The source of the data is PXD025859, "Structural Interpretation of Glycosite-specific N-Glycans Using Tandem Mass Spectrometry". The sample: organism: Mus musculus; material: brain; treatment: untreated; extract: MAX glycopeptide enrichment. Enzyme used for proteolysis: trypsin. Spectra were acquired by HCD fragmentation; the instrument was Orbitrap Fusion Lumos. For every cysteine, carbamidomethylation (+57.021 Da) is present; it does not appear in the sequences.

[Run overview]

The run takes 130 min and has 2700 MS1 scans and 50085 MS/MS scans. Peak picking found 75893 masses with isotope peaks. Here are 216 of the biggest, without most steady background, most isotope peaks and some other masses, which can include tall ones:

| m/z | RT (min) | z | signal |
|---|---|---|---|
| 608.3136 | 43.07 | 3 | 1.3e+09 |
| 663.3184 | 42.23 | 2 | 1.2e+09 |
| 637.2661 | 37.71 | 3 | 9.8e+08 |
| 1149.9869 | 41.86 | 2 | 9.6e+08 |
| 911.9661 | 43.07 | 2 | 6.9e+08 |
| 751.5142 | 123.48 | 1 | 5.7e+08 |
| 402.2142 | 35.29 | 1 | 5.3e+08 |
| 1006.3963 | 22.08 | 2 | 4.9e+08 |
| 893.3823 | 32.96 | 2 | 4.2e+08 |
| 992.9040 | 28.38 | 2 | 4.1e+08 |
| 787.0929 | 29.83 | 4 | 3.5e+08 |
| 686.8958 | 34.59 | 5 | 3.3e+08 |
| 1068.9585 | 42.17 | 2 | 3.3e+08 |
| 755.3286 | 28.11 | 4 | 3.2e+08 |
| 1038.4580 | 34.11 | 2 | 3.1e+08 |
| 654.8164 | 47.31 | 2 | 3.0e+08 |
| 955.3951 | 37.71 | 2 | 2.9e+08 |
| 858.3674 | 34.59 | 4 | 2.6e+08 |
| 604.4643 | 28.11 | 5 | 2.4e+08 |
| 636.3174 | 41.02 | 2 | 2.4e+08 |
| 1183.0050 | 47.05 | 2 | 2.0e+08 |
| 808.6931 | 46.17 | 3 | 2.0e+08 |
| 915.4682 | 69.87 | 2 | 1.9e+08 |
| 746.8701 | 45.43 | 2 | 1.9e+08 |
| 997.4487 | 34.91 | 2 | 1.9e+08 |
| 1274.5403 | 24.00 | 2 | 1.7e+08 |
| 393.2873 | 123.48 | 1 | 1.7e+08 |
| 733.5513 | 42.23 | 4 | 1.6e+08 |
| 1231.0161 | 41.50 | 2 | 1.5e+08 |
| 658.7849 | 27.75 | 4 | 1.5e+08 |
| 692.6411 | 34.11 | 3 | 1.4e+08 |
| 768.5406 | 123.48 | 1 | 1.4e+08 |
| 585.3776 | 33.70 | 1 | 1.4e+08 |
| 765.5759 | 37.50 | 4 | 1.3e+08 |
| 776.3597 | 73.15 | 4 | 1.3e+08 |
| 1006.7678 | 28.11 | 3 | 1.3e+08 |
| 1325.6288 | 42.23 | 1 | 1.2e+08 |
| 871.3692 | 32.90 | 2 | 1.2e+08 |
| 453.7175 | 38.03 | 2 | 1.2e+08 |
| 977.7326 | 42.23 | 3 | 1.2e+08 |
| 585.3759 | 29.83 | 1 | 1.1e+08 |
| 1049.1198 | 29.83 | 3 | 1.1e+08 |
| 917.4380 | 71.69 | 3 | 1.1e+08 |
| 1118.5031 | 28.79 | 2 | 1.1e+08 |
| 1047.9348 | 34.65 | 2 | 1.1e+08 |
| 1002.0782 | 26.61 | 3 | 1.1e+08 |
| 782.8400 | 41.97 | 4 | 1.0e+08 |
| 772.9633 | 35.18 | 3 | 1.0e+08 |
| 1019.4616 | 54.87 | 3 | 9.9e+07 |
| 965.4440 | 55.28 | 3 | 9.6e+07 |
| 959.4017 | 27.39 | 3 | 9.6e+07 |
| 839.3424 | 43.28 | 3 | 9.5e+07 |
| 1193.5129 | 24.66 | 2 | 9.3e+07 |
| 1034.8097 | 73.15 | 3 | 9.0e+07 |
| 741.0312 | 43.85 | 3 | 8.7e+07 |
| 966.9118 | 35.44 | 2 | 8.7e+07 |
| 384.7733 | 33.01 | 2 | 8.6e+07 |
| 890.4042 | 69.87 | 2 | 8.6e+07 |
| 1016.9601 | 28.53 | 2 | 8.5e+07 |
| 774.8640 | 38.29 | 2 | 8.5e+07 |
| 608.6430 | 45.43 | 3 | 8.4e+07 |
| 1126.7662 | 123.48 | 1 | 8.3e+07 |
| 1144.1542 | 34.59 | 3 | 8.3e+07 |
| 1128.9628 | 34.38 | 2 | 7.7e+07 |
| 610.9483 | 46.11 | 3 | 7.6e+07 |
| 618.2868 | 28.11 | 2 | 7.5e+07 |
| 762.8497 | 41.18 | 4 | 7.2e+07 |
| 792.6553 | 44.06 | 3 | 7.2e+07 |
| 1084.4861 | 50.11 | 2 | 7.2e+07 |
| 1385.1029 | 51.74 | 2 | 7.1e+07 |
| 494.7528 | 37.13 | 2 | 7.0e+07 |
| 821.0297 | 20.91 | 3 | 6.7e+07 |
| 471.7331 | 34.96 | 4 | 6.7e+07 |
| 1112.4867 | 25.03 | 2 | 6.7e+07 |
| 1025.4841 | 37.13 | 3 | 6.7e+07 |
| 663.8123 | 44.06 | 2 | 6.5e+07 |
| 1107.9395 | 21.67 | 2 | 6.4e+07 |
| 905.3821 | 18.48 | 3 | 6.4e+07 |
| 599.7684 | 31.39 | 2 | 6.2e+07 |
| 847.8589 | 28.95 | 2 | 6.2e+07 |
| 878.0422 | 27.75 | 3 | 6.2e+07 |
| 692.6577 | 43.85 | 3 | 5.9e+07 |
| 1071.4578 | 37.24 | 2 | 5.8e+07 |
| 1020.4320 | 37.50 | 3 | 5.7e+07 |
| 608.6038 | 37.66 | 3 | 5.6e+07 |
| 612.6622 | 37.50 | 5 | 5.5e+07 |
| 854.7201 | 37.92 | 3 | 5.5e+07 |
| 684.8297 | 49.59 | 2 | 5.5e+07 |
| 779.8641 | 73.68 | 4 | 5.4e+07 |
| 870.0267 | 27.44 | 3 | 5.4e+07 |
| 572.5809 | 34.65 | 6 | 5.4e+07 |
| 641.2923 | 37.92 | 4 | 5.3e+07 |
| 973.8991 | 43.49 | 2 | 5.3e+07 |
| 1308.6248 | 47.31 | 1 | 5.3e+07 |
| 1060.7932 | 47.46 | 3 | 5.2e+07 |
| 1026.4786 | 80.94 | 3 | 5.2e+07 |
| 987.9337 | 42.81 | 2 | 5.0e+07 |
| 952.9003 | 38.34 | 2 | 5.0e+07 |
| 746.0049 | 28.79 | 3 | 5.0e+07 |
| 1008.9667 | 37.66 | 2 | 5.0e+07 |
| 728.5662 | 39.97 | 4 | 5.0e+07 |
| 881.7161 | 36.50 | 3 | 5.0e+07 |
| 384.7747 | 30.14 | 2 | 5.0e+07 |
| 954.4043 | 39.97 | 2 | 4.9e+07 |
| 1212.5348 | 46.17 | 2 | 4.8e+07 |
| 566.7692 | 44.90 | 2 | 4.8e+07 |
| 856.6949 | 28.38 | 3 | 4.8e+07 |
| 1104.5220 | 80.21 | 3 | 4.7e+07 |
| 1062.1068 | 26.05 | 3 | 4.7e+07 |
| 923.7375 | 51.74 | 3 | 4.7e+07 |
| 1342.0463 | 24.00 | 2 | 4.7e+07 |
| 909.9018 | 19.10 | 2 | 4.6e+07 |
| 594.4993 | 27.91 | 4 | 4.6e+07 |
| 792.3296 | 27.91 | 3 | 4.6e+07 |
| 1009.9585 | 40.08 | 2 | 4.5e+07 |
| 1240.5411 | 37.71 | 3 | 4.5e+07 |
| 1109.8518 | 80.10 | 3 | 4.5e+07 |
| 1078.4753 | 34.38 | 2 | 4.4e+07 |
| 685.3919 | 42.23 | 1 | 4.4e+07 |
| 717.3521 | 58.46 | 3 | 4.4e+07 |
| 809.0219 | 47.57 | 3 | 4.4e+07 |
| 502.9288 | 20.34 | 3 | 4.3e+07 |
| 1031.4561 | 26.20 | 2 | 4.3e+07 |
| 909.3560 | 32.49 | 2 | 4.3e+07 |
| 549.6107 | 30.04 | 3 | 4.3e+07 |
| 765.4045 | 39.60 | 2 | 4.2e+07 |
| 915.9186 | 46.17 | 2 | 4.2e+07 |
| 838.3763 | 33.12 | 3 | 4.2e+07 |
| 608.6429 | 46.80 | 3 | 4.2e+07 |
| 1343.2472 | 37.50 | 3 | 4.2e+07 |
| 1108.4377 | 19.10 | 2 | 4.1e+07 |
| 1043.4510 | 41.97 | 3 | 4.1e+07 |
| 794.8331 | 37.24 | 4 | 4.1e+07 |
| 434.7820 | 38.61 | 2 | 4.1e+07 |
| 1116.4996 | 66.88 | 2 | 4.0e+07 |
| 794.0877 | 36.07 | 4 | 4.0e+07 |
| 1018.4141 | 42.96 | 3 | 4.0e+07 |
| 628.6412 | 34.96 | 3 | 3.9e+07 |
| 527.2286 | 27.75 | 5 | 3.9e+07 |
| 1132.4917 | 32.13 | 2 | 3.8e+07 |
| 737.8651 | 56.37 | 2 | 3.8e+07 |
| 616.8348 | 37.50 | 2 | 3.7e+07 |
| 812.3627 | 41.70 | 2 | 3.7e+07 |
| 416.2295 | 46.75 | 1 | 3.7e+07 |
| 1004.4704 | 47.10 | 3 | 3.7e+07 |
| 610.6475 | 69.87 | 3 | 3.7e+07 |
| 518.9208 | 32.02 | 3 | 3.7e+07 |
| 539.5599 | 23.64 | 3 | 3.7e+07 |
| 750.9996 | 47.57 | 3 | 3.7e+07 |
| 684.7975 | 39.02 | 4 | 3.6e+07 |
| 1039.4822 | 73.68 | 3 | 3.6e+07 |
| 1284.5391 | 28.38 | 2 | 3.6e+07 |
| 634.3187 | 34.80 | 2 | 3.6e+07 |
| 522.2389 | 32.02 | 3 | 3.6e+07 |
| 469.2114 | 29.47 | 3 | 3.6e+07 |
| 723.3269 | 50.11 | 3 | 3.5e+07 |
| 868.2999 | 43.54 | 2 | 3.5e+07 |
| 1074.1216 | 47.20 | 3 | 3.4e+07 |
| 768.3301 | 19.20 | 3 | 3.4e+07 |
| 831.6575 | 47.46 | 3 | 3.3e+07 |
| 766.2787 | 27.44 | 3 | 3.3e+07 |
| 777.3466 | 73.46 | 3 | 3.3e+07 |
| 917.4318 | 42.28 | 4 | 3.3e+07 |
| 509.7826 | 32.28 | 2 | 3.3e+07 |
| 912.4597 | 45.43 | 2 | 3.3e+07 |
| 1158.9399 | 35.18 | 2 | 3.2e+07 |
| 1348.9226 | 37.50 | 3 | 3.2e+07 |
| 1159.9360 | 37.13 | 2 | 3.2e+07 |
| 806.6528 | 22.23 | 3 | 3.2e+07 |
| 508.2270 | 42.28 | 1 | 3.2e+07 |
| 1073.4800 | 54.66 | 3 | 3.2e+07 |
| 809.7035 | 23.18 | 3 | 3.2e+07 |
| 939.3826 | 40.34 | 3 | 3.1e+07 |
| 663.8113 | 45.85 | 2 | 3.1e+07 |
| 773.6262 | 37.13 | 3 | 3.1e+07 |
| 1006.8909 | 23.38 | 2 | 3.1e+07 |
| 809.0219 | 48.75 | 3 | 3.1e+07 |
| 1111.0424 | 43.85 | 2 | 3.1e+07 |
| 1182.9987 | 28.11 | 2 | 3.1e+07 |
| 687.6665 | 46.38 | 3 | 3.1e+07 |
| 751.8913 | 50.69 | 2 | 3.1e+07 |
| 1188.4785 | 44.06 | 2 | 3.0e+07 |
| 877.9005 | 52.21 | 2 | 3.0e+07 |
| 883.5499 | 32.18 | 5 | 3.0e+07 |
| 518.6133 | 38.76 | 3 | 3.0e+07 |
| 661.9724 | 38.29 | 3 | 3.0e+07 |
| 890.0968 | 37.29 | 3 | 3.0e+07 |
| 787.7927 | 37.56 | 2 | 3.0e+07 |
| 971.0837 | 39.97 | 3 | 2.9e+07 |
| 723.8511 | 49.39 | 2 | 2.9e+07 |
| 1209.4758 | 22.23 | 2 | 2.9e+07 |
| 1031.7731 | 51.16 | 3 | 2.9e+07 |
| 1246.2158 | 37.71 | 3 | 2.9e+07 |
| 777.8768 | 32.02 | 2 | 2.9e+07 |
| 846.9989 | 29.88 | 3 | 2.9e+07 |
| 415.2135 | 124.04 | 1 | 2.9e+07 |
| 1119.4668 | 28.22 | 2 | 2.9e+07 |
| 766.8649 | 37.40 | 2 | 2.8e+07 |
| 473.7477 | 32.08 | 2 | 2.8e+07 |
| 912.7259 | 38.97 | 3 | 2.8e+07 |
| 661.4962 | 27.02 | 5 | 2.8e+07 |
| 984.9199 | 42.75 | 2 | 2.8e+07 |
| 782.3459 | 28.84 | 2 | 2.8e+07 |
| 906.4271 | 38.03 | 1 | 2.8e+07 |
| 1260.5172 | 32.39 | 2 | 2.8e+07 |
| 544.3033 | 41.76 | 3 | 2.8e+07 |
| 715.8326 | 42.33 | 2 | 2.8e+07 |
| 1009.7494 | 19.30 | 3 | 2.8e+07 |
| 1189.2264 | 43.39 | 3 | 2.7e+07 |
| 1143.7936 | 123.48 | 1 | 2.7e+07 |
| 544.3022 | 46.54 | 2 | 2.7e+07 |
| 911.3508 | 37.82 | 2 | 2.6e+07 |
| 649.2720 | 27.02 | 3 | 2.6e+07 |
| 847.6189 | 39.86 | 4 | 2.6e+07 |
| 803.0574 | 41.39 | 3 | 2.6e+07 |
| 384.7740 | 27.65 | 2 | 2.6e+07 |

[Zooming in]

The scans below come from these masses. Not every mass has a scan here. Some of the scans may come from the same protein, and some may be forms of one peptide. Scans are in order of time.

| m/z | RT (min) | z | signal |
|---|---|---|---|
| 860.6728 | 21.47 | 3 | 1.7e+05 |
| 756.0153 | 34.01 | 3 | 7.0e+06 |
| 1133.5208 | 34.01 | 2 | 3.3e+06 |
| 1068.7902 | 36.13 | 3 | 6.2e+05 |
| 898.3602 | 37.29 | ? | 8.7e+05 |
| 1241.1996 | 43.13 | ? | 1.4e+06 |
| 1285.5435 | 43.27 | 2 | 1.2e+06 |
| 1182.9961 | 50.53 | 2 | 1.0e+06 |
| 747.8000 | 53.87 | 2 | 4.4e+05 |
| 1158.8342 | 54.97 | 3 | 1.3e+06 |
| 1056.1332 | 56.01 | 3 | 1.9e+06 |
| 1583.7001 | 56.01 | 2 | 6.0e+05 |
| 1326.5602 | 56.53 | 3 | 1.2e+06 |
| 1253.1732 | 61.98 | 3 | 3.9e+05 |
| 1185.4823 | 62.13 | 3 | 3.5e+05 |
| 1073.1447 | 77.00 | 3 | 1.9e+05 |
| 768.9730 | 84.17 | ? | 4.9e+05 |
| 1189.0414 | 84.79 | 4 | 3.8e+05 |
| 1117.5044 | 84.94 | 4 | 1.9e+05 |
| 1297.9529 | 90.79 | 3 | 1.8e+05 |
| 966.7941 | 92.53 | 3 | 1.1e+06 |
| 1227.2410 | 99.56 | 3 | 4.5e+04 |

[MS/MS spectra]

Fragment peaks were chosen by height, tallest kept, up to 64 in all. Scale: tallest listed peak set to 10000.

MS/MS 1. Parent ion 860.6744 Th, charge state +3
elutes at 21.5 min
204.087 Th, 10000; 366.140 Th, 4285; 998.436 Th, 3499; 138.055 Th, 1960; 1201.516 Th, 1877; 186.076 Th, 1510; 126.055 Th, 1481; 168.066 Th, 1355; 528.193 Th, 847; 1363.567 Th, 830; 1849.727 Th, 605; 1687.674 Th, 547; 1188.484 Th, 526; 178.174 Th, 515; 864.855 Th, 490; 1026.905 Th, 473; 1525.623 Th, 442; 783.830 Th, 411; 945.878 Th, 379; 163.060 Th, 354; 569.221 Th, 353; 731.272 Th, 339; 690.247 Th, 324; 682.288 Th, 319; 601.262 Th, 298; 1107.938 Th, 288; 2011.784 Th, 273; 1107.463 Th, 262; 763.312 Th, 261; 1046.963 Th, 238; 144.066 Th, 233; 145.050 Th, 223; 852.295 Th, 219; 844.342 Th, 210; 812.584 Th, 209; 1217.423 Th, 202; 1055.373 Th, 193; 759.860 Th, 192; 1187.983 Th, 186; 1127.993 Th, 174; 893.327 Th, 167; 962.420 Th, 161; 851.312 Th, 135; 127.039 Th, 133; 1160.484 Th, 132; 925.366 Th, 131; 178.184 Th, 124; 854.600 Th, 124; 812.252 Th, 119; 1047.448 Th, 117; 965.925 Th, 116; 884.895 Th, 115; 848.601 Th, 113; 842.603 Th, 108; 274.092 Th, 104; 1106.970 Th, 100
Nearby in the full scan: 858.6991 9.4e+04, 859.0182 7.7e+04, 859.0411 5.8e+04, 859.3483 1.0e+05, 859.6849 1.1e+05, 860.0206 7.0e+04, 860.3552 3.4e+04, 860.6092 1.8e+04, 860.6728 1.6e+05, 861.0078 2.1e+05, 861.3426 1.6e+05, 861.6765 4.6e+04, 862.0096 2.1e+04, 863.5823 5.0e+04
Rank 1: ACGVCEPCQQKANCGECTYCK
Assignment confidence: 0.60
From: Methylcytosine dioxygenase TET1 (Tet1, Q3URK3), if the peptide is right
Annotation: y_5^2+ (366.140), y_5 (731.272), b_20^2+ (1217.423)

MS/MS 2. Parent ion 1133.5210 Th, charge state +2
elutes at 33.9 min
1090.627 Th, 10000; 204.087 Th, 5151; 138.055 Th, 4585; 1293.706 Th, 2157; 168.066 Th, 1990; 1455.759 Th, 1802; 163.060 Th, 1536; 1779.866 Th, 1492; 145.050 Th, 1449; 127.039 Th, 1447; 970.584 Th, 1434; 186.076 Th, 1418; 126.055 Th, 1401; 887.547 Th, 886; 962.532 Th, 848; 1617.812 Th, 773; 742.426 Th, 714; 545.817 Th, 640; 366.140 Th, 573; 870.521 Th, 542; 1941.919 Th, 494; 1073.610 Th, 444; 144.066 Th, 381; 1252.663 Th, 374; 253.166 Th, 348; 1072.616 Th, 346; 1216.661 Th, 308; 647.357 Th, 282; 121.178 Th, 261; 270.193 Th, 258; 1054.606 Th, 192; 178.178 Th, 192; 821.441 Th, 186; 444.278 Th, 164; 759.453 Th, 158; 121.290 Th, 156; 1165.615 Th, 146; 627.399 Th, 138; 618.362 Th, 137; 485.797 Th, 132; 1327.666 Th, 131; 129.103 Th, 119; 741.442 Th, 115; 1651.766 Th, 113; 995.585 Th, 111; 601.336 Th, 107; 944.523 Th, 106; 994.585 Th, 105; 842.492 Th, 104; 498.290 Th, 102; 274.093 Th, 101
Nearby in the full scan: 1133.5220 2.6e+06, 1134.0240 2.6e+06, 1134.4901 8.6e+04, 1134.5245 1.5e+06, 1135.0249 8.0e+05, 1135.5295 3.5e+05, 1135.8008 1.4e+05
Rank 1: LRPLFN[Glycan:HexNAc2Hex6]K
Assignment confidence: 0.90
From: Cation-dependent mannose-6-phosphate receptor (M6pr, P24668)
Annotation: Y1 (1090.627), ox HexNAc (204.087), ox HexNAc fragment (138.055), Y2 (1293.706), ox HexNAc-2H2O (168.066), Y3 (1455.759), Y5 (1779.866), ox HexNAc-H2O (186.076), Y0 (887.547), Y4 (1617.812), Y1^2+ (545.817), ox HexHexNAc (366.140), ox HexNAc fragment (144.066), b_2-17 (253.166), Y2^2+ (647.357), b_2 (270.193), Y0^2+ (444.278), b_5 (627.399), y_5 (618.362), y_1-18 (129.103), b_6 (741.442), y_5-17 (601.336)

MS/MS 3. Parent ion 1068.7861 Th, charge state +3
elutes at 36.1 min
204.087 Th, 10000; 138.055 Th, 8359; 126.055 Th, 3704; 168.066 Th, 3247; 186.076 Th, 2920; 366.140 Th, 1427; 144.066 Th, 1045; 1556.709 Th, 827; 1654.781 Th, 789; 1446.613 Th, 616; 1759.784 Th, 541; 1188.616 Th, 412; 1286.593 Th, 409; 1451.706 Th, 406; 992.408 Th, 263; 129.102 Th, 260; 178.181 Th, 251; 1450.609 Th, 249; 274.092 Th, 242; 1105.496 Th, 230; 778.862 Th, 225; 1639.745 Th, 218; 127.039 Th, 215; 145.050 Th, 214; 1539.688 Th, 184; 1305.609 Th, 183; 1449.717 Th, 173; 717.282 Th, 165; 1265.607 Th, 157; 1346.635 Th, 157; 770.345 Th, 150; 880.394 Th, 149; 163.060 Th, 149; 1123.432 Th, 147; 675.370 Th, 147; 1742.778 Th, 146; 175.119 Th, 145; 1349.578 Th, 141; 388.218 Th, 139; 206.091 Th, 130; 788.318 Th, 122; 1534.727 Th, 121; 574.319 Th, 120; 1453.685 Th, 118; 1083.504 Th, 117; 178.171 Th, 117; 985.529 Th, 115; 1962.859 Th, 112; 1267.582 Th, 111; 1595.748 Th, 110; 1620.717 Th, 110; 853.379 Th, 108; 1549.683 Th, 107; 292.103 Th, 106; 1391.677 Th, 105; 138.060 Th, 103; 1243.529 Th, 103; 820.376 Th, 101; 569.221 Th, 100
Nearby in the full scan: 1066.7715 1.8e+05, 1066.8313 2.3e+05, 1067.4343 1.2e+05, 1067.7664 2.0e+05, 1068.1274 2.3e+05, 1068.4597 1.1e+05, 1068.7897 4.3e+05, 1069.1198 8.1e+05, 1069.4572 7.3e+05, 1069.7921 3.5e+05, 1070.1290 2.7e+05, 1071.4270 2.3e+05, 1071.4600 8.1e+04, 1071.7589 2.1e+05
Rank 1: YTSDPN[Glycan:HexNAc4Hex4NeuAc1]VTSVGPSK at M+1
Assignment confidence: 0.90
From: Plexin-B1 (Plxnb1, Q8CJH3)
Annotation: ox HexNAc (204.087), ox HexNAc fragment (138.055), ox HexNAc-2H2O (168.066), ox HexNAc-H2O (186.076), ox HexHexNAc (366.140), ox HexNAc fragment (144.066), Y1 (1654.781), Y0 (1451.706), y_1-18 (129.102), ox NeuAc-H2O (274.092), y_7 (675.370), y_4 (388.218), y_6 (574.319), y_10 (985.529), ox NeuAc (292.103)

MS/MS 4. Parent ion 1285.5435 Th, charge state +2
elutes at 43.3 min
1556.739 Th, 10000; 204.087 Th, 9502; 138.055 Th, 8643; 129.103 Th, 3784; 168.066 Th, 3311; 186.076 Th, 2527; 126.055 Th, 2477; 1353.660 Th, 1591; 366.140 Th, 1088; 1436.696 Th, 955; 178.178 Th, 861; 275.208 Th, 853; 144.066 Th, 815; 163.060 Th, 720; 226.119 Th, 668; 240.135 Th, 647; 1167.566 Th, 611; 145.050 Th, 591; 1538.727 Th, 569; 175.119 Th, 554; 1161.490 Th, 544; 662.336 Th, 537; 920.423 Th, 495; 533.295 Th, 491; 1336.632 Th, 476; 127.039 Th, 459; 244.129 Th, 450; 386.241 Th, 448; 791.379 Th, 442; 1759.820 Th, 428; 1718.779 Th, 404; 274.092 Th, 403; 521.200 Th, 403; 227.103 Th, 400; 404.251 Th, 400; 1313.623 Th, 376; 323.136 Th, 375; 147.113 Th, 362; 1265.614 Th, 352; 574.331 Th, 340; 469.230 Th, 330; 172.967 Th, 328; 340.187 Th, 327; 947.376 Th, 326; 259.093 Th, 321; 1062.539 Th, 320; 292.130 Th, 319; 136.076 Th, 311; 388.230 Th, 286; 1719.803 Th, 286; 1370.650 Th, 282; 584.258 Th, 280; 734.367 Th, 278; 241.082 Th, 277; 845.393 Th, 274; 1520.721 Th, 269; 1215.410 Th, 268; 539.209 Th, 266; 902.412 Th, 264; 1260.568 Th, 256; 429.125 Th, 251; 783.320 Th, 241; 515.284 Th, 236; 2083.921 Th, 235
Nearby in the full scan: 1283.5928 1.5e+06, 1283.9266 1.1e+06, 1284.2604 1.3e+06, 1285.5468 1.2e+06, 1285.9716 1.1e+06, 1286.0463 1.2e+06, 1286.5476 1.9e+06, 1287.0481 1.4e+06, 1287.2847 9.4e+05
Rank 1: YQTLN[Glycan:HexNAc2Hex5]CSVNVR
Assignment confidence: 0.90
From: Integrin alpha-6 (Itga6, Q61739)
Annotation: Y1 (1556.739), ox HexNAc (204.087), ox HexNAc fragment (138.055), ox HexNAc-2H2O (168.066), ox HexNAc-H2O (186.076), Y0 (1353.660), ox HexHexNAc (366.140), ox HexNAc fragment (144.066), y_1 (175.119), Y2 (1759.820), y_5 (574.331), y_9 (1062.539), b_2 (292.130), immonium Y (136.076), y_3 (388.230), y_6 (734.367), Y4 (2083.921)

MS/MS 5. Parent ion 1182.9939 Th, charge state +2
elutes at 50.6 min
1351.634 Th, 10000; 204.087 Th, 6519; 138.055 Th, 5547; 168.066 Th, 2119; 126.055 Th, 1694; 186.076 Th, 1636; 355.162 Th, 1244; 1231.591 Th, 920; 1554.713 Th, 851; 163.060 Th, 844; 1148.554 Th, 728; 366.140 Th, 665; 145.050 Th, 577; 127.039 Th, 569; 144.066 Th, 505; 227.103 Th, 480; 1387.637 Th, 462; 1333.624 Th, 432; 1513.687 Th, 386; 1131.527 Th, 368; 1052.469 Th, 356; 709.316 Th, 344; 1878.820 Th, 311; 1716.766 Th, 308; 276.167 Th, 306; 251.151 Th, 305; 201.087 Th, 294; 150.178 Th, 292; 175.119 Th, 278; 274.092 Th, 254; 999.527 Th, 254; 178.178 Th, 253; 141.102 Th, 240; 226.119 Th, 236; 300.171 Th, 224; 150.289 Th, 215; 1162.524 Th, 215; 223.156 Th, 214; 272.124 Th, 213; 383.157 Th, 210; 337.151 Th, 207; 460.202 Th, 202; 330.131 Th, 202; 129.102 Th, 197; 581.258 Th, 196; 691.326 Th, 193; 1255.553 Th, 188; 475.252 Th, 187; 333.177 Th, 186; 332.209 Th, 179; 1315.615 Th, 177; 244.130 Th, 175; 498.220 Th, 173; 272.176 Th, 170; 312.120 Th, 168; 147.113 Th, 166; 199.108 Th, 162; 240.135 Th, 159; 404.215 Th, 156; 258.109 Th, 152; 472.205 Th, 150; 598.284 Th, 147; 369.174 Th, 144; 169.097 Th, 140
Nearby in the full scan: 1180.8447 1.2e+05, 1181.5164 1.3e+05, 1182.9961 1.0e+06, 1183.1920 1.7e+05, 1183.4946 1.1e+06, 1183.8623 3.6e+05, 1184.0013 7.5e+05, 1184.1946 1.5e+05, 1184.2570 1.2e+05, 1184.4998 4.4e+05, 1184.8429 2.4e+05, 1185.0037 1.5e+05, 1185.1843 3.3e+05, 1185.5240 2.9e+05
Rank 1: IWCLGN[Glycan:HexNAc2Hex5]ETR
Assignment confidence: 0.90
From: Roundabout homolog 2 (Robo2, Q7TPD3)
Annotation: Y1 (1351.634), ox HexNAc (204.087), ox HexNAc fragment (138.055), ox HexNAc-2H2O (168.066), ox HexNAc-H2O (186.076), Y2 (1554.713), Y0 (1148.554), ox HexHexNAc (366.140), ox HexNAc fragment (144.066), Y4 (1878.820), Y3 (1716.766), y_2 (276.167), y_1 (175.119), b_2 (300.171), b_3 (460.202), a_2 (272.176)

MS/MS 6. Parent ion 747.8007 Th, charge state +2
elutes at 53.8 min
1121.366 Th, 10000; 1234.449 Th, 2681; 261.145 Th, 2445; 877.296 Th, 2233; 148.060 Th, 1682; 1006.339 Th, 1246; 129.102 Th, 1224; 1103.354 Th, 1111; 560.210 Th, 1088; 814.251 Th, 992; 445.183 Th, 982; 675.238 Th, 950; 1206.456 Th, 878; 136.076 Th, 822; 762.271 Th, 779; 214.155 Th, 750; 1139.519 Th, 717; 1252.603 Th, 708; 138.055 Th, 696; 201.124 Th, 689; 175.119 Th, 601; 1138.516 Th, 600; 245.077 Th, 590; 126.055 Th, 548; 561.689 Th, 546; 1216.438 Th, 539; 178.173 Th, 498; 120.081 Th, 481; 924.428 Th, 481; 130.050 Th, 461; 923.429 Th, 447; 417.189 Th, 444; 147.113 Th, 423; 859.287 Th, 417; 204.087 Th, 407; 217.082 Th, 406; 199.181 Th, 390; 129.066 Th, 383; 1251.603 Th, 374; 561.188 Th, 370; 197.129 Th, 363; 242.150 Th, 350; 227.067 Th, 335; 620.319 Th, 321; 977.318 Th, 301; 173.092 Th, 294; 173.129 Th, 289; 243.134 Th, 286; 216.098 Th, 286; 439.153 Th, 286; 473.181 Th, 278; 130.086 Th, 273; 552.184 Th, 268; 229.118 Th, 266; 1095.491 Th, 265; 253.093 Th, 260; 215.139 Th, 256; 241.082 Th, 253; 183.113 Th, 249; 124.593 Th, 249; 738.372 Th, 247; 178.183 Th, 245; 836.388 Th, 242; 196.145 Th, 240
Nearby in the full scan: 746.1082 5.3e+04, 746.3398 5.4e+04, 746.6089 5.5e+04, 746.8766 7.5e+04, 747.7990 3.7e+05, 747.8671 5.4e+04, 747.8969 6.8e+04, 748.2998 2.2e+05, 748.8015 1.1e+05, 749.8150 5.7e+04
Rank 1: SGYHDDSDEDLLE
Assignment confidence: 0.99
From: Sortilin (Sort1, Q6PHU5)
Annotation: b_10 (1121.366), b_11 (1234.449), y_2 (261.145), b_8 (877.296), y_1 (148.060), b_9 (1006.339), b_10-18 (1103.354), b_5 (560.210), b_4 (445.183), b_6 (675.238), a_11 (1206.456), immonium Y (136.076), b_7 (762.271), internal DL-28 (201.124), internal DE (245.077), b_11-18 (1216.438), y_1-18 (130.050), a_4 (417.189), b_8-18 (859.287), internal DE-28 (217.082), b_10^2+ (561.188), internal DE-18 (227.067), y_2-18 (243.134), b_8^2+ (439.153), internal GYHD (473.181), b_10-18^2+ (552.184), internal DL (229.118), internal HD (253.093)

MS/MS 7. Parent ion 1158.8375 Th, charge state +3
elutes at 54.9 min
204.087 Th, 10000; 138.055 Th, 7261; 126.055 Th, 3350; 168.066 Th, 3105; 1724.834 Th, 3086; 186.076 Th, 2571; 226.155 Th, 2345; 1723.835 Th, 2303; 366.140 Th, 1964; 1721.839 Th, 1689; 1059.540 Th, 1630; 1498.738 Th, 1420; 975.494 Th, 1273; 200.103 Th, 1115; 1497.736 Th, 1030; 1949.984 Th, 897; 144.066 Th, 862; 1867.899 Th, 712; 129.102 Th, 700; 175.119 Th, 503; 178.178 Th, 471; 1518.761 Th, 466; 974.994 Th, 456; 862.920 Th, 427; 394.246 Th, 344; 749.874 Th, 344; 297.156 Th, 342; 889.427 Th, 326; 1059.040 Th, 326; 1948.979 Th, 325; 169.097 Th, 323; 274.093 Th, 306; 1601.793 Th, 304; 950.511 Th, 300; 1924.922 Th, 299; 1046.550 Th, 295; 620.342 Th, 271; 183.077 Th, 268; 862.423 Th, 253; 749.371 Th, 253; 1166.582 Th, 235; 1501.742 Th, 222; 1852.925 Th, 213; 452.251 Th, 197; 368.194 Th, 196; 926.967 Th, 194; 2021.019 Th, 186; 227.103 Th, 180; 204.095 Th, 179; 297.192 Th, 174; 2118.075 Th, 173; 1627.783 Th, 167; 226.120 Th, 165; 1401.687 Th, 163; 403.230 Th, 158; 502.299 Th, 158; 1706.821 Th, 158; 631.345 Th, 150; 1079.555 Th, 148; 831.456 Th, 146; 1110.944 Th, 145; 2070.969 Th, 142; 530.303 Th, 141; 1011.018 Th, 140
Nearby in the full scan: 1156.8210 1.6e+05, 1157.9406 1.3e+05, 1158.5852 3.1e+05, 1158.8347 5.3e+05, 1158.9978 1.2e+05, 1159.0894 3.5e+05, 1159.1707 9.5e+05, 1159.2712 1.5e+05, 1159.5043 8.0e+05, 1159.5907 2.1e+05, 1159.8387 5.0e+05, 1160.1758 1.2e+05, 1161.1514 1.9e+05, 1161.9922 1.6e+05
Rank 1: VQNMSQSIEVLDR with an N-glycan of about 1956 Da, composition not settled
Assignment confidence: 0.90
From: Noelin (Olfm1, O88998)
Annotation: ox HexNAc (204.087), ox HexNAc fragment (138.055), ox HexNAc-2H2O (168.066), ox HexNAc-H2O (186.076), ox HexHexNAc (366.140), Y1 (1721.839), ox HexNAc fragment (144.066), Y1+Fuc (1867.899), y_1 (175.119), Y0 (1518.761), Y2 (1924.922), y_9 (1046.550), y_12-18 (1401.687), y_3 (403.230), y_4 (502.299), y_5 (631.345), y_7 (831.456), Y2+Fuc (2070.969)

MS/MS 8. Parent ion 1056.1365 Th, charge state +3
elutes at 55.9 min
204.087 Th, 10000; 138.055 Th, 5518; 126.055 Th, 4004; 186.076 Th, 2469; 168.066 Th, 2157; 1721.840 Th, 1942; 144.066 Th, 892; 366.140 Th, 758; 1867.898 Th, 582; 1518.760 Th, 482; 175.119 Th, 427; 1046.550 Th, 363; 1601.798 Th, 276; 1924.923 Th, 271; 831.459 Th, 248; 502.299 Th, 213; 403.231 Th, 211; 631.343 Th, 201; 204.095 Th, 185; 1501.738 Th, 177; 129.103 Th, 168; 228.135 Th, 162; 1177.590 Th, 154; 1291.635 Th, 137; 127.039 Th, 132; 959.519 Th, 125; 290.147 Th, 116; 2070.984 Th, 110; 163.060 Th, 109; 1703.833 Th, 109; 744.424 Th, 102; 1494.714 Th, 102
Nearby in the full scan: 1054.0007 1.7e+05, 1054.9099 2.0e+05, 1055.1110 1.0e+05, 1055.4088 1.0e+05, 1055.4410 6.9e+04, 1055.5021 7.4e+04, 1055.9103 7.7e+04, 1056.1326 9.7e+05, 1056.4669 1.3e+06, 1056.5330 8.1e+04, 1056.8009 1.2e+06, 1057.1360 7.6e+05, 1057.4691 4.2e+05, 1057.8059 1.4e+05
Rank 1: VQNMSQSIEVLDR, glycosylated (about 1648 Da of glycan, composition uncertain)
Assignment confidence: 0.90
From: Noelin (Olfm1, O88998)
Annotation: ox HexNAc (204.087), ox HexNAc fragment (138.055), ox HexNAc-H2O (186.076), ox HexNAc-2H2O (168.066), Y1 (1721.840), ox HexNAc fragment (144.066), ox HexHexNAc (366.140), Y1+Fuc (1867.898), Y0 (1518.760), y_1 (175.119), y_9 (1046.550), Y2 (1924.923), y_7 (831.459), y_4 (502.299), y_3 (403.231), y_5 (631.343), b_2 (228.135), y_10 (1177.590), y_11 (1291.635), y_8 (959.519), y_2 (290.147), Y2+Fuc (2070.984), y_6 (744.424)

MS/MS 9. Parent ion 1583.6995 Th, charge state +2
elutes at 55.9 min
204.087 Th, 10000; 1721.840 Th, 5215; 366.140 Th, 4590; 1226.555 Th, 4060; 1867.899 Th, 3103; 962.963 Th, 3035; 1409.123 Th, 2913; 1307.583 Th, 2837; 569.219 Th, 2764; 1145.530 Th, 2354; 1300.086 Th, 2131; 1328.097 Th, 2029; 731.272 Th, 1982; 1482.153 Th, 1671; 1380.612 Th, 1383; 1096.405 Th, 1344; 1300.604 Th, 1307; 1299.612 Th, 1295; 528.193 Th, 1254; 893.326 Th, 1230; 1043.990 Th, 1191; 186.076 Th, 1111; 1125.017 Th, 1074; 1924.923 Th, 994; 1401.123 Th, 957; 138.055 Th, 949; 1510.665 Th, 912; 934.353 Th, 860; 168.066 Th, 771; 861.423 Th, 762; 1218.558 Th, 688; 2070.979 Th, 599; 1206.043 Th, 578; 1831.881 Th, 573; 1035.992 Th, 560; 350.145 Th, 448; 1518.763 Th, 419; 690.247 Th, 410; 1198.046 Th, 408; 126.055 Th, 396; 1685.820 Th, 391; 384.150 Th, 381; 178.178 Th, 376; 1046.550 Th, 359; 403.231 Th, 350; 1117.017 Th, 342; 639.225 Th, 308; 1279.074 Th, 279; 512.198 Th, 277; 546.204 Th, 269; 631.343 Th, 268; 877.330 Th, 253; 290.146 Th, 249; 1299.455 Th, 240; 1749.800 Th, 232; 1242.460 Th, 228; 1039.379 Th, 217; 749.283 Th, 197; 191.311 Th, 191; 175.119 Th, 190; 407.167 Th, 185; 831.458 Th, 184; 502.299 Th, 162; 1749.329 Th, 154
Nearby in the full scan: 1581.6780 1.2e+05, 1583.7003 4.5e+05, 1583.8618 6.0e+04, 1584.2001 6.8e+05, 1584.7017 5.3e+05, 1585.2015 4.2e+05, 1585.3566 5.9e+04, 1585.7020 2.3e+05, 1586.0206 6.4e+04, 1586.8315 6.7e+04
Rank 1: VQN[Glycan:HexNAc5Hex3Fuc1]MSQSIEVLDR
Assignment confidence: 0.90
From: Noelin (Olfm1, O88998)
Annotation: ox HexNAc (204.087), Y1 (1721.840), ox HexHexNAc (366.140), Y1+Fuc (1867.899), Y2^2+ (962.963), ox Hex2HexNAc (528.193), Y3^2+ (1043.990), ox HexNAc-H2O (186.076), Y4^2+ (1125.017), Y2 (1924.923), ox HexNAc fragment (138.055), ox HexNAc-2H2O (168.066), Y1^2+ (861.423), Y2+Fuc (2070.979), Y5^2+ (1206.043), Y2+Fuc^2+ (1035.992), Y0 (1518.763), y_9 (1046.550), y_3 (403.231), ox HexHexNAcFuc (512.198), y_5 (631.343), y_2 (290.146), y_1 (175.119), y_7 (831.458), y_4 (502.299)

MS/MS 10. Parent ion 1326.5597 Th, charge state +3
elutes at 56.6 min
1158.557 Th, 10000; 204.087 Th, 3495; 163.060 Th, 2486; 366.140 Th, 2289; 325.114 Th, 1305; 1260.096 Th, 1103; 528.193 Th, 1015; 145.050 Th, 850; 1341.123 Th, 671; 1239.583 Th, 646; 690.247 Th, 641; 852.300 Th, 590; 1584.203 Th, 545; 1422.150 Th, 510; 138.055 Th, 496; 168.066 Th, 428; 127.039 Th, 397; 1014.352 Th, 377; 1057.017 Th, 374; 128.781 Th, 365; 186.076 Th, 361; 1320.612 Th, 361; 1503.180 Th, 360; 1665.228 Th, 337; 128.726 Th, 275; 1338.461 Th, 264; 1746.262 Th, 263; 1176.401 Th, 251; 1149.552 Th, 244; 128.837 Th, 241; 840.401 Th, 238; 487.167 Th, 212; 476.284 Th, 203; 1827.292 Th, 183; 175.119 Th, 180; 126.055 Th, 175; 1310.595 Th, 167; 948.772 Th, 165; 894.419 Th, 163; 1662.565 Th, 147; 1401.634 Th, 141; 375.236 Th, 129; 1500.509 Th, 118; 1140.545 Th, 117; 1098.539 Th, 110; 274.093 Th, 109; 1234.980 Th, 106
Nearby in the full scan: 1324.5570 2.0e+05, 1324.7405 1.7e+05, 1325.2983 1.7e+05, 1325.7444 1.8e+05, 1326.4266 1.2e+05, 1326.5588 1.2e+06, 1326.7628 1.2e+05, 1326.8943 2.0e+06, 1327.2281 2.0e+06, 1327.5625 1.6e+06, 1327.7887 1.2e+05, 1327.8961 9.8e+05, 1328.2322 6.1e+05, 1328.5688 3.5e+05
Rank 1: no peptide assigned

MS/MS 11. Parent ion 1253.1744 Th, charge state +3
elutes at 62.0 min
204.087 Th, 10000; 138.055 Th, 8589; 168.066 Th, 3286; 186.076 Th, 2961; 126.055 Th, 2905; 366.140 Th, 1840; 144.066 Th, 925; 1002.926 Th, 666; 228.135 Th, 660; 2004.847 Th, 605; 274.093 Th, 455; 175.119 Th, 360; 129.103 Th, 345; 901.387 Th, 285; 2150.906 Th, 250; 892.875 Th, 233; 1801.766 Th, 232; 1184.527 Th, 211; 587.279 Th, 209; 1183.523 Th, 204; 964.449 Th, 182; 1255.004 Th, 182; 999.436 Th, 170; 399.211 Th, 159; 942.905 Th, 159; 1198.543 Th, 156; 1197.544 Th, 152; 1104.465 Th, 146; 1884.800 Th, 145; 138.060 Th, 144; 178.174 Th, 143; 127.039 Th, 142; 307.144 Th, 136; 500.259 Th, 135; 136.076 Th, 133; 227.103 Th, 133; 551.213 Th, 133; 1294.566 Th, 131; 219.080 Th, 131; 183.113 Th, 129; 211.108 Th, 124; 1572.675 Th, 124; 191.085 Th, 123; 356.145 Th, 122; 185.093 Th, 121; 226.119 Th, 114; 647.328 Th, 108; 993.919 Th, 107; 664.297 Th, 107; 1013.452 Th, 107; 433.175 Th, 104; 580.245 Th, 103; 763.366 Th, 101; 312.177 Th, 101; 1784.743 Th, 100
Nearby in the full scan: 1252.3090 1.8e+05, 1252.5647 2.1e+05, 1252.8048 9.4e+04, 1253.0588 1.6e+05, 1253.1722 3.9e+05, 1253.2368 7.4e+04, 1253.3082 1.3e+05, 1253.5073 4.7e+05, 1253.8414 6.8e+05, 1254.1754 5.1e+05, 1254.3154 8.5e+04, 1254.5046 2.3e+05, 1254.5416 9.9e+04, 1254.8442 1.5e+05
Rank 1: SMVDFMNTDNFTSHR carrying about 1956 Da of N-glycan of unsettled composition
Assignment confidence: 0.90
From: Noelin (Olfm1, O88998)
Annotation: ox HexNAc (204.087), ox HexNAc fragment (138.055), ox HexNAc-2H2O (168.066), ox HexNAc-H2O (186.076), ox HexHexNAc (366.140), ox HexNAc fragment (144.066), Y1^2+ (1002.926), Y1 (2004.847), y_1 (175.119), Y0^2+ (901.387), Y1+Fuc (2150.906), Y0 (1801.766), y_3 (399.211), Y2^2+ (1104.465), y_4 (500.259), b_2 (219.080), a_2 (191.085), y_5 (647.328), b_4 (433.175), b_5 (580.245), y_2 (312.177)

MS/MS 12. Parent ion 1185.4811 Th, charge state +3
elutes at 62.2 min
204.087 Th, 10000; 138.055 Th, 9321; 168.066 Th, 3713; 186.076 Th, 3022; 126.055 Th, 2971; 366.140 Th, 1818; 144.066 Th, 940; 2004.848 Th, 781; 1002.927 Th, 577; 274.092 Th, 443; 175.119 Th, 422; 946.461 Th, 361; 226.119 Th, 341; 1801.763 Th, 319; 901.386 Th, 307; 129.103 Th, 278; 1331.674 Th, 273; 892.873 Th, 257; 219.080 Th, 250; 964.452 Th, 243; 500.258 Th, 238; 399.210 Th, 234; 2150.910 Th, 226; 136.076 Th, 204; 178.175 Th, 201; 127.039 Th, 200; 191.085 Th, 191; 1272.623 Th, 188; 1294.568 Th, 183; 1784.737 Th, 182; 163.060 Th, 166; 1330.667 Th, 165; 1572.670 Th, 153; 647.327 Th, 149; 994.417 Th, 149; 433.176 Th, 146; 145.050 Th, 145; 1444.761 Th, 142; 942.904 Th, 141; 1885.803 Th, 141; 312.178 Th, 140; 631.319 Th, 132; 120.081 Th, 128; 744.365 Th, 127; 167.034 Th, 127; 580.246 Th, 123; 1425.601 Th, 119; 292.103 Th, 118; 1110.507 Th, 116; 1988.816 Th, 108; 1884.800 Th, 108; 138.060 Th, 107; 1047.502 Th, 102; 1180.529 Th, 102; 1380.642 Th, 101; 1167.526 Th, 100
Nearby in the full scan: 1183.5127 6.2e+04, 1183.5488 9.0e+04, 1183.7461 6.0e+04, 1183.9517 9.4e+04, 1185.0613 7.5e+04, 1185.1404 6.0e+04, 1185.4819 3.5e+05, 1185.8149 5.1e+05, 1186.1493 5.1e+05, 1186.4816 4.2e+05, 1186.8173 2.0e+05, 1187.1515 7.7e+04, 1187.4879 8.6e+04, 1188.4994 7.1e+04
Rank 1: SMVDFMNTDNFTSHR plus an N-glycan near 1753 Da; its composition is open
Assignment confidence: 0.90
From: Noelin (Olfm1, O88998)
Annotation: ox HexNAc (204.087), ox HexNAc fragment (138.055), ox HexNAc-2H2O (168.066), ox HexNAc-H2O (186.076), ox HexHexNAc (366.140), ox HexNAc fragment (144.066), Y1 (2004.848), Y1^2+ (1002.927), y_1 (175.119), Y0 (1801.763), Y0^2+ (901.386), b_2 (219.080), y_4 (500.258), y_3 (399.210), Y1+Fuc (2150.910), a_2 (191.085), y_5 (647.327), b_4 (433.176), y_2 (312.178), immonium F (120.081), b_5 (580.246)

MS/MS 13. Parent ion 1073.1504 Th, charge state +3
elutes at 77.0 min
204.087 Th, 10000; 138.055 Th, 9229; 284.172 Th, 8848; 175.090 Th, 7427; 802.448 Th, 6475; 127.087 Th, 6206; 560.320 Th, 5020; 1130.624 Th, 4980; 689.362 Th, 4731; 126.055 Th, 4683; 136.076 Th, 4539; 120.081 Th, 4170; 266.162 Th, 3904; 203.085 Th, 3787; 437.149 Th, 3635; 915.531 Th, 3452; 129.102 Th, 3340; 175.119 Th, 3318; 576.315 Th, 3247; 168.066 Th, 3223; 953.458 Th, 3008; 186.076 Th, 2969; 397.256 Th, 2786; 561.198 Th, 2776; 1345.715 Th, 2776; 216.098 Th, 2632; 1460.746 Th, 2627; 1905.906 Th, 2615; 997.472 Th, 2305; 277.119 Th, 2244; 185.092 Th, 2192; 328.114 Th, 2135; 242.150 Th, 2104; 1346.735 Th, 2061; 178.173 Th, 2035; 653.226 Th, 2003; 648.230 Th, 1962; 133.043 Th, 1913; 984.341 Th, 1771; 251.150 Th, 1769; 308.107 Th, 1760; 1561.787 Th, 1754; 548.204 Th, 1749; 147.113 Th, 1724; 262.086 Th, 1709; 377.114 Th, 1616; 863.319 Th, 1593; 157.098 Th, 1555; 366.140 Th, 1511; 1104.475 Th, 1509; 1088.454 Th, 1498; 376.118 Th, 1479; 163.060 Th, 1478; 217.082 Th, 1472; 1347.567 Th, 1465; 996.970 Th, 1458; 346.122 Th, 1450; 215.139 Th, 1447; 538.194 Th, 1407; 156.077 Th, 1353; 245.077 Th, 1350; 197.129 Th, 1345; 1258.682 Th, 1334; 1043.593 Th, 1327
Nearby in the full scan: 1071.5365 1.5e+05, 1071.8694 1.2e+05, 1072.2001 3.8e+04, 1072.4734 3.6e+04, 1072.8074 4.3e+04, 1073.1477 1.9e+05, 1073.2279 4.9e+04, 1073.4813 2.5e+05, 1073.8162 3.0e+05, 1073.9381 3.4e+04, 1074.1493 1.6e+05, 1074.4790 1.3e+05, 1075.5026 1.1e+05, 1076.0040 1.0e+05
Rank 1: AMEDTCFEIQSPSCTDSQSQILEYIHK
Assignment confidence: 0.99
From: Rho guanine nucleotide exchange factor 12 (Arhgef12, Q8R4H2)
Annotation: y_2 (284.172), a_2 (175.090), y_6 (802.448), y_4 (560.320), y_9 (1130.624), y_5 (689.362), immonium Y (136.076), immonium F (120.081), y_2-18 (266.162), b_2 (203.085), internal CFE (437.149), y_7 (915.531), y_1-18 (129.102), y_16^2+ (953.458), y_3 (397.256), internal PSCTD (561.198), y_11 (1345.715), internal QS (216.098), y_12 (1460.746), y_16 (1905.906), y_17^2+ M+1 (997.472), internal FE (277.119), internal SP (185.092), internal IQ (242.150), internal PSCTDS (648.230), immonium C(cam) (133.043), b_8 (984.341), internal IH (251.150), internal CF (308.107), y_13 (1561.787), b_5 (548.204), y_1 (147.113), internal TC (262.086), internal DTC (377.114), internal SP-28 (157.098), internal MED (376.118), internal DT (217.082), y_17^2+ (996.970), internal TCFE (538.194), internal ED (245.077), y_10 (1258.682), y_8 (1043.593)

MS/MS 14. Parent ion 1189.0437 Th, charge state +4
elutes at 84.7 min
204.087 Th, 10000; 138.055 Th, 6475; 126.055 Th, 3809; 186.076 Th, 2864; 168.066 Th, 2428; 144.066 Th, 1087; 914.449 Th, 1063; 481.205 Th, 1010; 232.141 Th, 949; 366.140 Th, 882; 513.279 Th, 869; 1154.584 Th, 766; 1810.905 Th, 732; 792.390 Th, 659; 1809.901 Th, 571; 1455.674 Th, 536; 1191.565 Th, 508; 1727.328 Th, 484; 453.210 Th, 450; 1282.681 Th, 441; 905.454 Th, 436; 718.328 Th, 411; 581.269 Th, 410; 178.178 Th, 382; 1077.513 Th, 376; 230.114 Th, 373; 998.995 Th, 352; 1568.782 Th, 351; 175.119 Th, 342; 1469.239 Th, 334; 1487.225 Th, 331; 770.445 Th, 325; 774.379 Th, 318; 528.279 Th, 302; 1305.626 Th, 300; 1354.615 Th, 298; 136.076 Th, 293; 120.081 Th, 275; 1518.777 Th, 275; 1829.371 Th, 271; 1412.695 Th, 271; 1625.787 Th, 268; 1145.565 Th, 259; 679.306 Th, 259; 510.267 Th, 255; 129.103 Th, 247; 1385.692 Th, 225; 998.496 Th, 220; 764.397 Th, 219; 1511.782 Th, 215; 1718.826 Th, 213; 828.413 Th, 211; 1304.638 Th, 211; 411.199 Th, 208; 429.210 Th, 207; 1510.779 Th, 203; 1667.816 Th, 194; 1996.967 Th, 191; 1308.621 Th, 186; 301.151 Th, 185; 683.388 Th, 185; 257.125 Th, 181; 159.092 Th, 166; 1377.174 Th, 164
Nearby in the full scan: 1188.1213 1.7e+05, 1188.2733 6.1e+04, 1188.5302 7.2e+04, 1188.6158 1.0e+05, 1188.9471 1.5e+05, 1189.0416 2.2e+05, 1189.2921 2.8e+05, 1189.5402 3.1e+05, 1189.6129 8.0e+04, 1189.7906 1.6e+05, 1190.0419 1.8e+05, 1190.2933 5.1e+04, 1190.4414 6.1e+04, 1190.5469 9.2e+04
Rank 1: DDLHPTLPAGQYFLNITYNYPVHSFDGR plus an N-glycan near 1502 Da; its composition is open, taking the precursor as the M+1 isotope peak
Assignment confidence: 0.90
From: Cell cycle control protein 50A (Tmem30a, Q8VEK0)
Annotation: ox HexNAc (204.087), ox HexNAc fragment (138.055), ox HexNAc-H2O (186.076), ox HexNAc-2H2O (168.066), ox HexNAc fragment (144.066), y_8 (914.449), b_4 (481.205), y_2 (232.141), ox HexHexNAc (366.140), b_7 (792.390), y_10 (1191.565), Y1^2+ (1727.328), a_4 (453.210), y_6 (718.328), y_5 (581.269), y_9 (1077.513), b_14 (1568.782), y_1 (175.119), b_7-18 (774.379), y_11 (1354.615), immonium Y (136.076), immonium F (120.081), Y0^2+ (1625.787), b_11 (1145.565), b_6 (679.306), y_24^2+ (1385.692), a_7 (764.397), b_12 (1308.621), internal AGQ (257.125), y_24-17^2+ (1377.174)

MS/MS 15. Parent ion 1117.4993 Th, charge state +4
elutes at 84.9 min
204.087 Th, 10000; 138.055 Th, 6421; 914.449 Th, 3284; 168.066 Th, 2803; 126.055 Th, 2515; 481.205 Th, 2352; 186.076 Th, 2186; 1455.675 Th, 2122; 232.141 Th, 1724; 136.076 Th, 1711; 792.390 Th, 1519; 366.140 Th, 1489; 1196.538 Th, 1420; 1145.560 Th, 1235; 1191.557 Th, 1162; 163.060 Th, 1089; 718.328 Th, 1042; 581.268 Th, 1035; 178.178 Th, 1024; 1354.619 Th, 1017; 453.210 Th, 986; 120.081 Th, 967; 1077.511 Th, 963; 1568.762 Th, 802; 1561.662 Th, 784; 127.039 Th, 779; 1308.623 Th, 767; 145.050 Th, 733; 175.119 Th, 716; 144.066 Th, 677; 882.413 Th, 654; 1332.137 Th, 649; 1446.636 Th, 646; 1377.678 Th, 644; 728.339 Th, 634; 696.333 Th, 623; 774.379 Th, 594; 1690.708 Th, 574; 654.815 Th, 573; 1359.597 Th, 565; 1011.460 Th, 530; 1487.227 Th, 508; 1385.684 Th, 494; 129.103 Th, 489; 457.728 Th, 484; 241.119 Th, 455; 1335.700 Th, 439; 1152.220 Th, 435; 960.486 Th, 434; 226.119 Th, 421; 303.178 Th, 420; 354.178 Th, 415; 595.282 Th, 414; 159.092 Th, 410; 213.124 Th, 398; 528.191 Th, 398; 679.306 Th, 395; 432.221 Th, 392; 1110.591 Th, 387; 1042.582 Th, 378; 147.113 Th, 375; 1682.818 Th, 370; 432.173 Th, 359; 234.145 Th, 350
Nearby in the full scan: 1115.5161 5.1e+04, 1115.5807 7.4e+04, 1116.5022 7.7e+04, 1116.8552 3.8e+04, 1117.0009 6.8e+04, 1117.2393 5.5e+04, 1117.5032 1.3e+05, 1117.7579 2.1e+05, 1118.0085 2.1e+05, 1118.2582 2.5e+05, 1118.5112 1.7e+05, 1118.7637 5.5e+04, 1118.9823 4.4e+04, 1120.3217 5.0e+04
Rank 1: no reliable match

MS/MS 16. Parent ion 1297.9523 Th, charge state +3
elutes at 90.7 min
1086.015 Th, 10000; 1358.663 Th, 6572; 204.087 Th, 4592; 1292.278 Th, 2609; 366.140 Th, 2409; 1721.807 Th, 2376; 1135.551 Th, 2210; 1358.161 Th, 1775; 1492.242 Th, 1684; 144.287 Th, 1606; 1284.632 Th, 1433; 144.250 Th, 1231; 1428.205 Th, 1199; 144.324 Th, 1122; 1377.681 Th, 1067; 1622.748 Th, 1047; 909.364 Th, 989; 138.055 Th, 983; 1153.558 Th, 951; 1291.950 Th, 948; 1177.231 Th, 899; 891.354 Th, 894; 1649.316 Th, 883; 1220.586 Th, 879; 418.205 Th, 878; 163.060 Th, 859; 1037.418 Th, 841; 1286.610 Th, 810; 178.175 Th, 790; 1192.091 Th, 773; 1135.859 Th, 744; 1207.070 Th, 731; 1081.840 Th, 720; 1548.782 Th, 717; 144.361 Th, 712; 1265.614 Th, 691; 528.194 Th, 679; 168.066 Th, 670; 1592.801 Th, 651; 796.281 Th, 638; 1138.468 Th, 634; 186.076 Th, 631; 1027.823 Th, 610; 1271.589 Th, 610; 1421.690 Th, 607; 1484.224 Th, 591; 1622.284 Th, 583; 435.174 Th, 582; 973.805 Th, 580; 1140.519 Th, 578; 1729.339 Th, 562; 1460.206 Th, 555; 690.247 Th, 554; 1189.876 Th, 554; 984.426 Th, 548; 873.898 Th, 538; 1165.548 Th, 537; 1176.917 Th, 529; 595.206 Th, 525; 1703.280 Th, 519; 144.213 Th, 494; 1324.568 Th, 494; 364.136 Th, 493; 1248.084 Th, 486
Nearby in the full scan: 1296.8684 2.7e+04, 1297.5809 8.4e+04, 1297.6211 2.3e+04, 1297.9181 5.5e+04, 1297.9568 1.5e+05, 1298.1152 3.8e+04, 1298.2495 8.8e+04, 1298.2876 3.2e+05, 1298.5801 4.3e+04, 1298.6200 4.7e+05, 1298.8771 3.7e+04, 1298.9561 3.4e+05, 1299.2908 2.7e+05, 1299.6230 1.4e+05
Rank 1: TMMACGGSIQTSVNALVPDVLGHCQVFEETQIGGER
Assignment confidence: 0.90
From: T-complex protein 1 subunit eta (Cct7, P80313)
Annotation: y_19^2+ (1086.015), precursor-17^3+ (1292.278), b_17 (1721.807), y_20^2+ (1135.551), y_27^2+ (1492.242), y_23^2+ (1284.632), y_26^2+ (1428.205), y_25^2+ (1377.681), b_16 (1622.748), b_9 (909.364), precursor-18^3+ (1291.950), b_9-18 (891.354), y_31^2+ (1649.316), y_34^3+ (1220.586), y_4 (418.205), b_10 (1037.418), y_21^2+ (1192.091), y_28^2+ (1548.782), b_8 (796.281), b_11 (1138.468), b_4 (435.174), y_32^2+ (1729.339), y_15^2+ (873.898), y_10 (1165.548), b_5 (595.206), b_13 (1324.568), b_3 (364.136)

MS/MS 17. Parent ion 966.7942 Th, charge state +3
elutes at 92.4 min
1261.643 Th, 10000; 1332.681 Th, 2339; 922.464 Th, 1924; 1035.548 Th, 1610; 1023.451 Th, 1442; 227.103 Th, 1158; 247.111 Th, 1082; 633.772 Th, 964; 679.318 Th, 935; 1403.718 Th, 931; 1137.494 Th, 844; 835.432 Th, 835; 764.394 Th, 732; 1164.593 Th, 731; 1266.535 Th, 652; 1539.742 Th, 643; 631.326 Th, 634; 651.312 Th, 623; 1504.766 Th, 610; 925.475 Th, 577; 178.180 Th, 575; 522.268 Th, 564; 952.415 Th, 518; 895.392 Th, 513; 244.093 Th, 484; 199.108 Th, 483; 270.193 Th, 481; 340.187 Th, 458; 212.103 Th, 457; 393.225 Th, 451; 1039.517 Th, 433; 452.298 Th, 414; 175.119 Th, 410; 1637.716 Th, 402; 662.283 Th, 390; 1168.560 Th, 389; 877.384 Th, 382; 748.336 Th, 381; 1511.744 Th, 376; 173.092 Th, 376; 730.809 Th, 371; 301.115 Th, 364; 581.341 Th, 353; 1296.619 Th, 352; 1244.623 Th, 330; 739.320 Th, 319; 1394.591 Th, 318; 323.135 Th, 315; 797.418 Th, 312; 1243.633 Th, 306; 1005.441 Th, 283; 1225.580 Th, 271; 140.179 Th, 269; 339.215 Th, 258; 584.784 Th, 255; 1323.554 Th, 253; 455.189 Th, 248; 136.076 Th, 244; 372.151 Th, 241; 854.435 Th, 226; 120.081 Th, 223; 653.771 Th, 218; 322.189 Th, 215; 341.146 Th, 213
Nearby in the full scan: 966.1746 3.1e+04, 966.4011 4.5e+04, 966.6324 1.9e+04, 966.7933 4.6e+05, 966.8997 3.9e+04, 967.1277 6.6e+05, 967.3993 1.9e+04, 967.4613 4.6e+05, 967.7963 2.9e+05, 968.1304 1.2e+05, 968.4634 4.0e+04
Rank 1: MEKTLM[Oxidation]LERLGAGGEENEMAGWHHR
Assignment confidence: 0.60
Next best: M[Oxidation]EKTLMLERLGAGGEENEMAGWHHR 0.30
The fragments leave the site open.
From: Tetratricopeptide repeat protein 7A (TTC7A, A0A3Q1MSG0, Bos taurus)
Annotation (top candidate): b_10 (1261.643), y_8 (1023.451), y_10^2+ (633.772), y_9 (1137.494), y_10 (1266.535), b_10^2+ (631.326), internal GGE (244.093), y_1 (175.119), y_15 (1637.716), y_7-17 (877.384), b_10-17 (1244.623), b_10-18 (1243.633), y_8-18 (1005.441), b_22^2+ (1225.580), b_3-17 (372.151)

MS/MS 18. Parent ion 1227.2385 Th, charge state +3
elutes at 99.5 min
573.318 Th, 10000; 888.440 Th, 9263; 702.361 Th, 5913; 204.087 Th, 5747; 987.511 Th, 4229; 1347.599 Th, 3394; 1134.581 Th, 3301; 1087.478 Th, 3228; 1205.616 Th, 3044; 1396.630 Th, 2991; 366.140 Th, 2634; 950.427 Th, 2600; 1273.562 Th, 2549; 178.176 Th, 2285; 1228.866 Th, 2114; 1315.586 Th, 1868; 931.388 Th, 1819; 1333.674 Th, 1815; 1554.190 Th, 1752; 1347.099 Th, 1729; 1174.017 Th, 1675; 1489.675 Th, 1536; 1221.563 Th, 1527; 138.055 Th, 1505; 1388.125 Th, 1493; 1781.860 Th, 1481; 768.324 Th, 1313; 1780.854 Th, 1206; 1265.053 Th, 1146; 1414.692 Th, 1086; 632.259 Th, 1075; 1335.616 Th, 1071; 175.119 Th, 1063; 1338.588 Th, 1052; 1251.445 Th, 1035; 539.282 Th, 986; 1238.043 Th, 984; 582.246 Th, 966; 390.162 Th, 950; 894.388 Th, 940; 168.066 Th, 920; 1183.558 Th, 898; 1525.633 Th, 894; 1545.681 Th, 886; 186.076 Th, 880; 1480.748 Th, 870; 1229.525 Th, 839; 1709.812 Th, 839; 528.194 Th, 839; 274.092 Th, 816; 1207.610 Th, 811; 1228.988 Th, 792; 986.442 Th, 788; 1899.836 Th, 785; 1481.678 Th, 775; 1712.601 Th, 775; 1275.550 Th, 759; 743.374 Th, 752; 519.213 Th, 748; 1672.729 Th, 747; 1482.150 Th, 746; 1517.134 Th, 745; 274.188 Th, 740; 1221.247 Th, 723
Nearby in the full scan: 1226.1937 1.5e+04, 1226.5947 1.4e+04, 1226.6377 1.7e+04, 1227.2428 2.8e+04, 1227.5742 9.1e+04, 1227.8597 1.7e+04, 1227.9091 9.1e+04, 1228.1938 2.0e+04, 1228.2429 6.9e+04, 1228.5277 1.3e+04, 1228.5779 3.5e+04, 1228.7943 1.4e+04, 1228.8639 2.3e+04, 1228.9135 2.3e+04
Rank 1: HAQGGMWYGVDINNENIADNFQAFVWEPAMVR
Assignment confidence: 0.99
From: T-complex protein 1 subunit eta (Cct7, P80313)
Annotation: y_5 (573.318), y_7 (888.440), y_6 (702.361), y_8 (987.511), b_24^2+ M+1 (1347.599), y_9 (1134.581), b_10 (1087.478), y_10 (1205.616), b_25^2+ (1396.630), b_17^2+ (950.427), b_23^2+ (1273.562), b_12 (1315.586), b_8 (931.388), y_11 (1333.674), b_27^2+ (1554.190), b_24^2+ (1347.099), b_21^2+ (1174.017), b_26^2+ (1489.675), precursor-17^3+ (1221.563), b_25-17^2+ (1388.125), y_15 M+1 (1781.860), b_7 (768.324), y_15 (1780.854), b_23-17^2+ (1265.053), y_1 (175.119), b_24-17^2+ (1338.588), b_22^2+ (1238.043), b_6 (582.246), b_27-17^2+ (1545.681), y_12 (1480.748), b_22-17^2+ (1229.525), y_14 (1709.812), b_17 (1899.836), b_15 (1672.729), y_2 (274.188)

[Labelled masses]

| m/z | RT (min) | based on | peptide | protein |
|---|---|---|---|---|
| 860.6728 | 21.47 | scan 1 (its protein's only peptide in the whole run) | ACGVCEPCQQKANCGECTYCK (uncertain) | Tet1, if the peptide is right (rests on one peptide) |
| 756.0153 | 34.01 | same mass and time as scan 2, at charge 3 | LRPLFN[Glycan:HexNAc2Hex6]K | M6pr |
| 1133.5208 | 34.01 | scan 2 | LRPLFN[Glycan:HexNAc2Hex6]K | M6pr |
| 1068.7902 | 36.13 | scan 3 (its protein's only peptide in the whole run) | YTSDPN[Glycan:HexNAc4Hex4NeuAc1]VTSVGPSK at M+1 | Plxnb1 (rests on one peptide) |
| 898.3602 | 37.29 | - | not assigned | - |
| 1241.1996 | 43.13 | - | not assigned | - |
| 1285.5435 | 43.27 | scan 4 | YQTLN[Glycan:HexNAc2Hex5]CSVNVR | Itga6 |
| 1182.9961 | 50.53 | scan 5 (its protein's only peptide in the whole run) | IWCLGN[Glycan:HexNAc2Hex5]ETR | Robo2 (rests on one peptide) |
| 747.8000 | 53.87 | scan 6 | SGYHDDSDEDLLE | Sort1 |
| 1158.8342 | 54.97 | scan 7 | VQNMSQSIEVLDR carrying about 1956 Da of N-glycan of unsettled composition | Olfm1 |
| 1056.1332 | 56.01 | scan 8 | VQNMSQSIEVLDR carrying about 1648 Da of N-glycan of unsettled composition | Olfm1 |
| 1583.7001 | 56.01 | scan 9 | VQN[Glycan:HexNAc5Hex3Fuc1]MSQSIEVLDR | Olfm1 |
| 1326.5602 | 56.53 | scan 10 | not assigned | - |
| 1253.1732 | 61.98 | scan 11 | SMVDFMNTDNFTSHR carrying about 1956 Da of N-glycan of unsettled composition | Olfm1 |
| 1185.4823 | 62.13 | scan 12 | SMVDFMNTDNFTSHR carrying about 1753 Da of N-glycan of unsettled composition | Olfm1 |
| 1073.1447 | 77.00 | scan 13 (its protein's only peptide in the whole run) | AMEDTCFEIQSPSCTDSQSQILEYIHK | Arhgef12 (rests on one peptide) |
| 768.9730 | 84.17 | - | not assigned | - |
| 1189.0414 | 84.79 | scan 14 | DDLHPTLPAGQYFLNITYNYPVHSFDGR plus an N-glycan near 1502 Da; its composition is open, taking the precursor as the M+1 isotope peak | Tmem30a |
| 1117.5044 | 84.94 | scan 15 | not assigned | - |
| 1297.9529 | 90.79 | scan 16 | TMMACGGSIQTSVNALVPDVLGHCQVFEETQIGGER | Cct7 |
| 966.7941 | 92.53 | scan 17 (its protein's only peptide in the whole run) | MEKTLM[Oxidation]LERLGAGGEENEMAGWHHR (site uncertain) | TTC7A (rests on one peptide) |
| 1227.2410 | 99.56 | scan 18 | HAQGGMWYGVDINNENIADNFQAFVWEPAMVR | Cct7 |

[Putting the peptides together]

- Scans 7, 8, 9, 11 and 12: 2 peptides of Noelin (Olfm1, O88998). These scans cover residues 101-113 and 279-293 of its 485 residues.
- Scans 16 and 18: 2 peptides of T-complex protein 1 subunit eta (Cct7, P80313). These scans cover residues 322-357 and 468-499 of its 544 residues.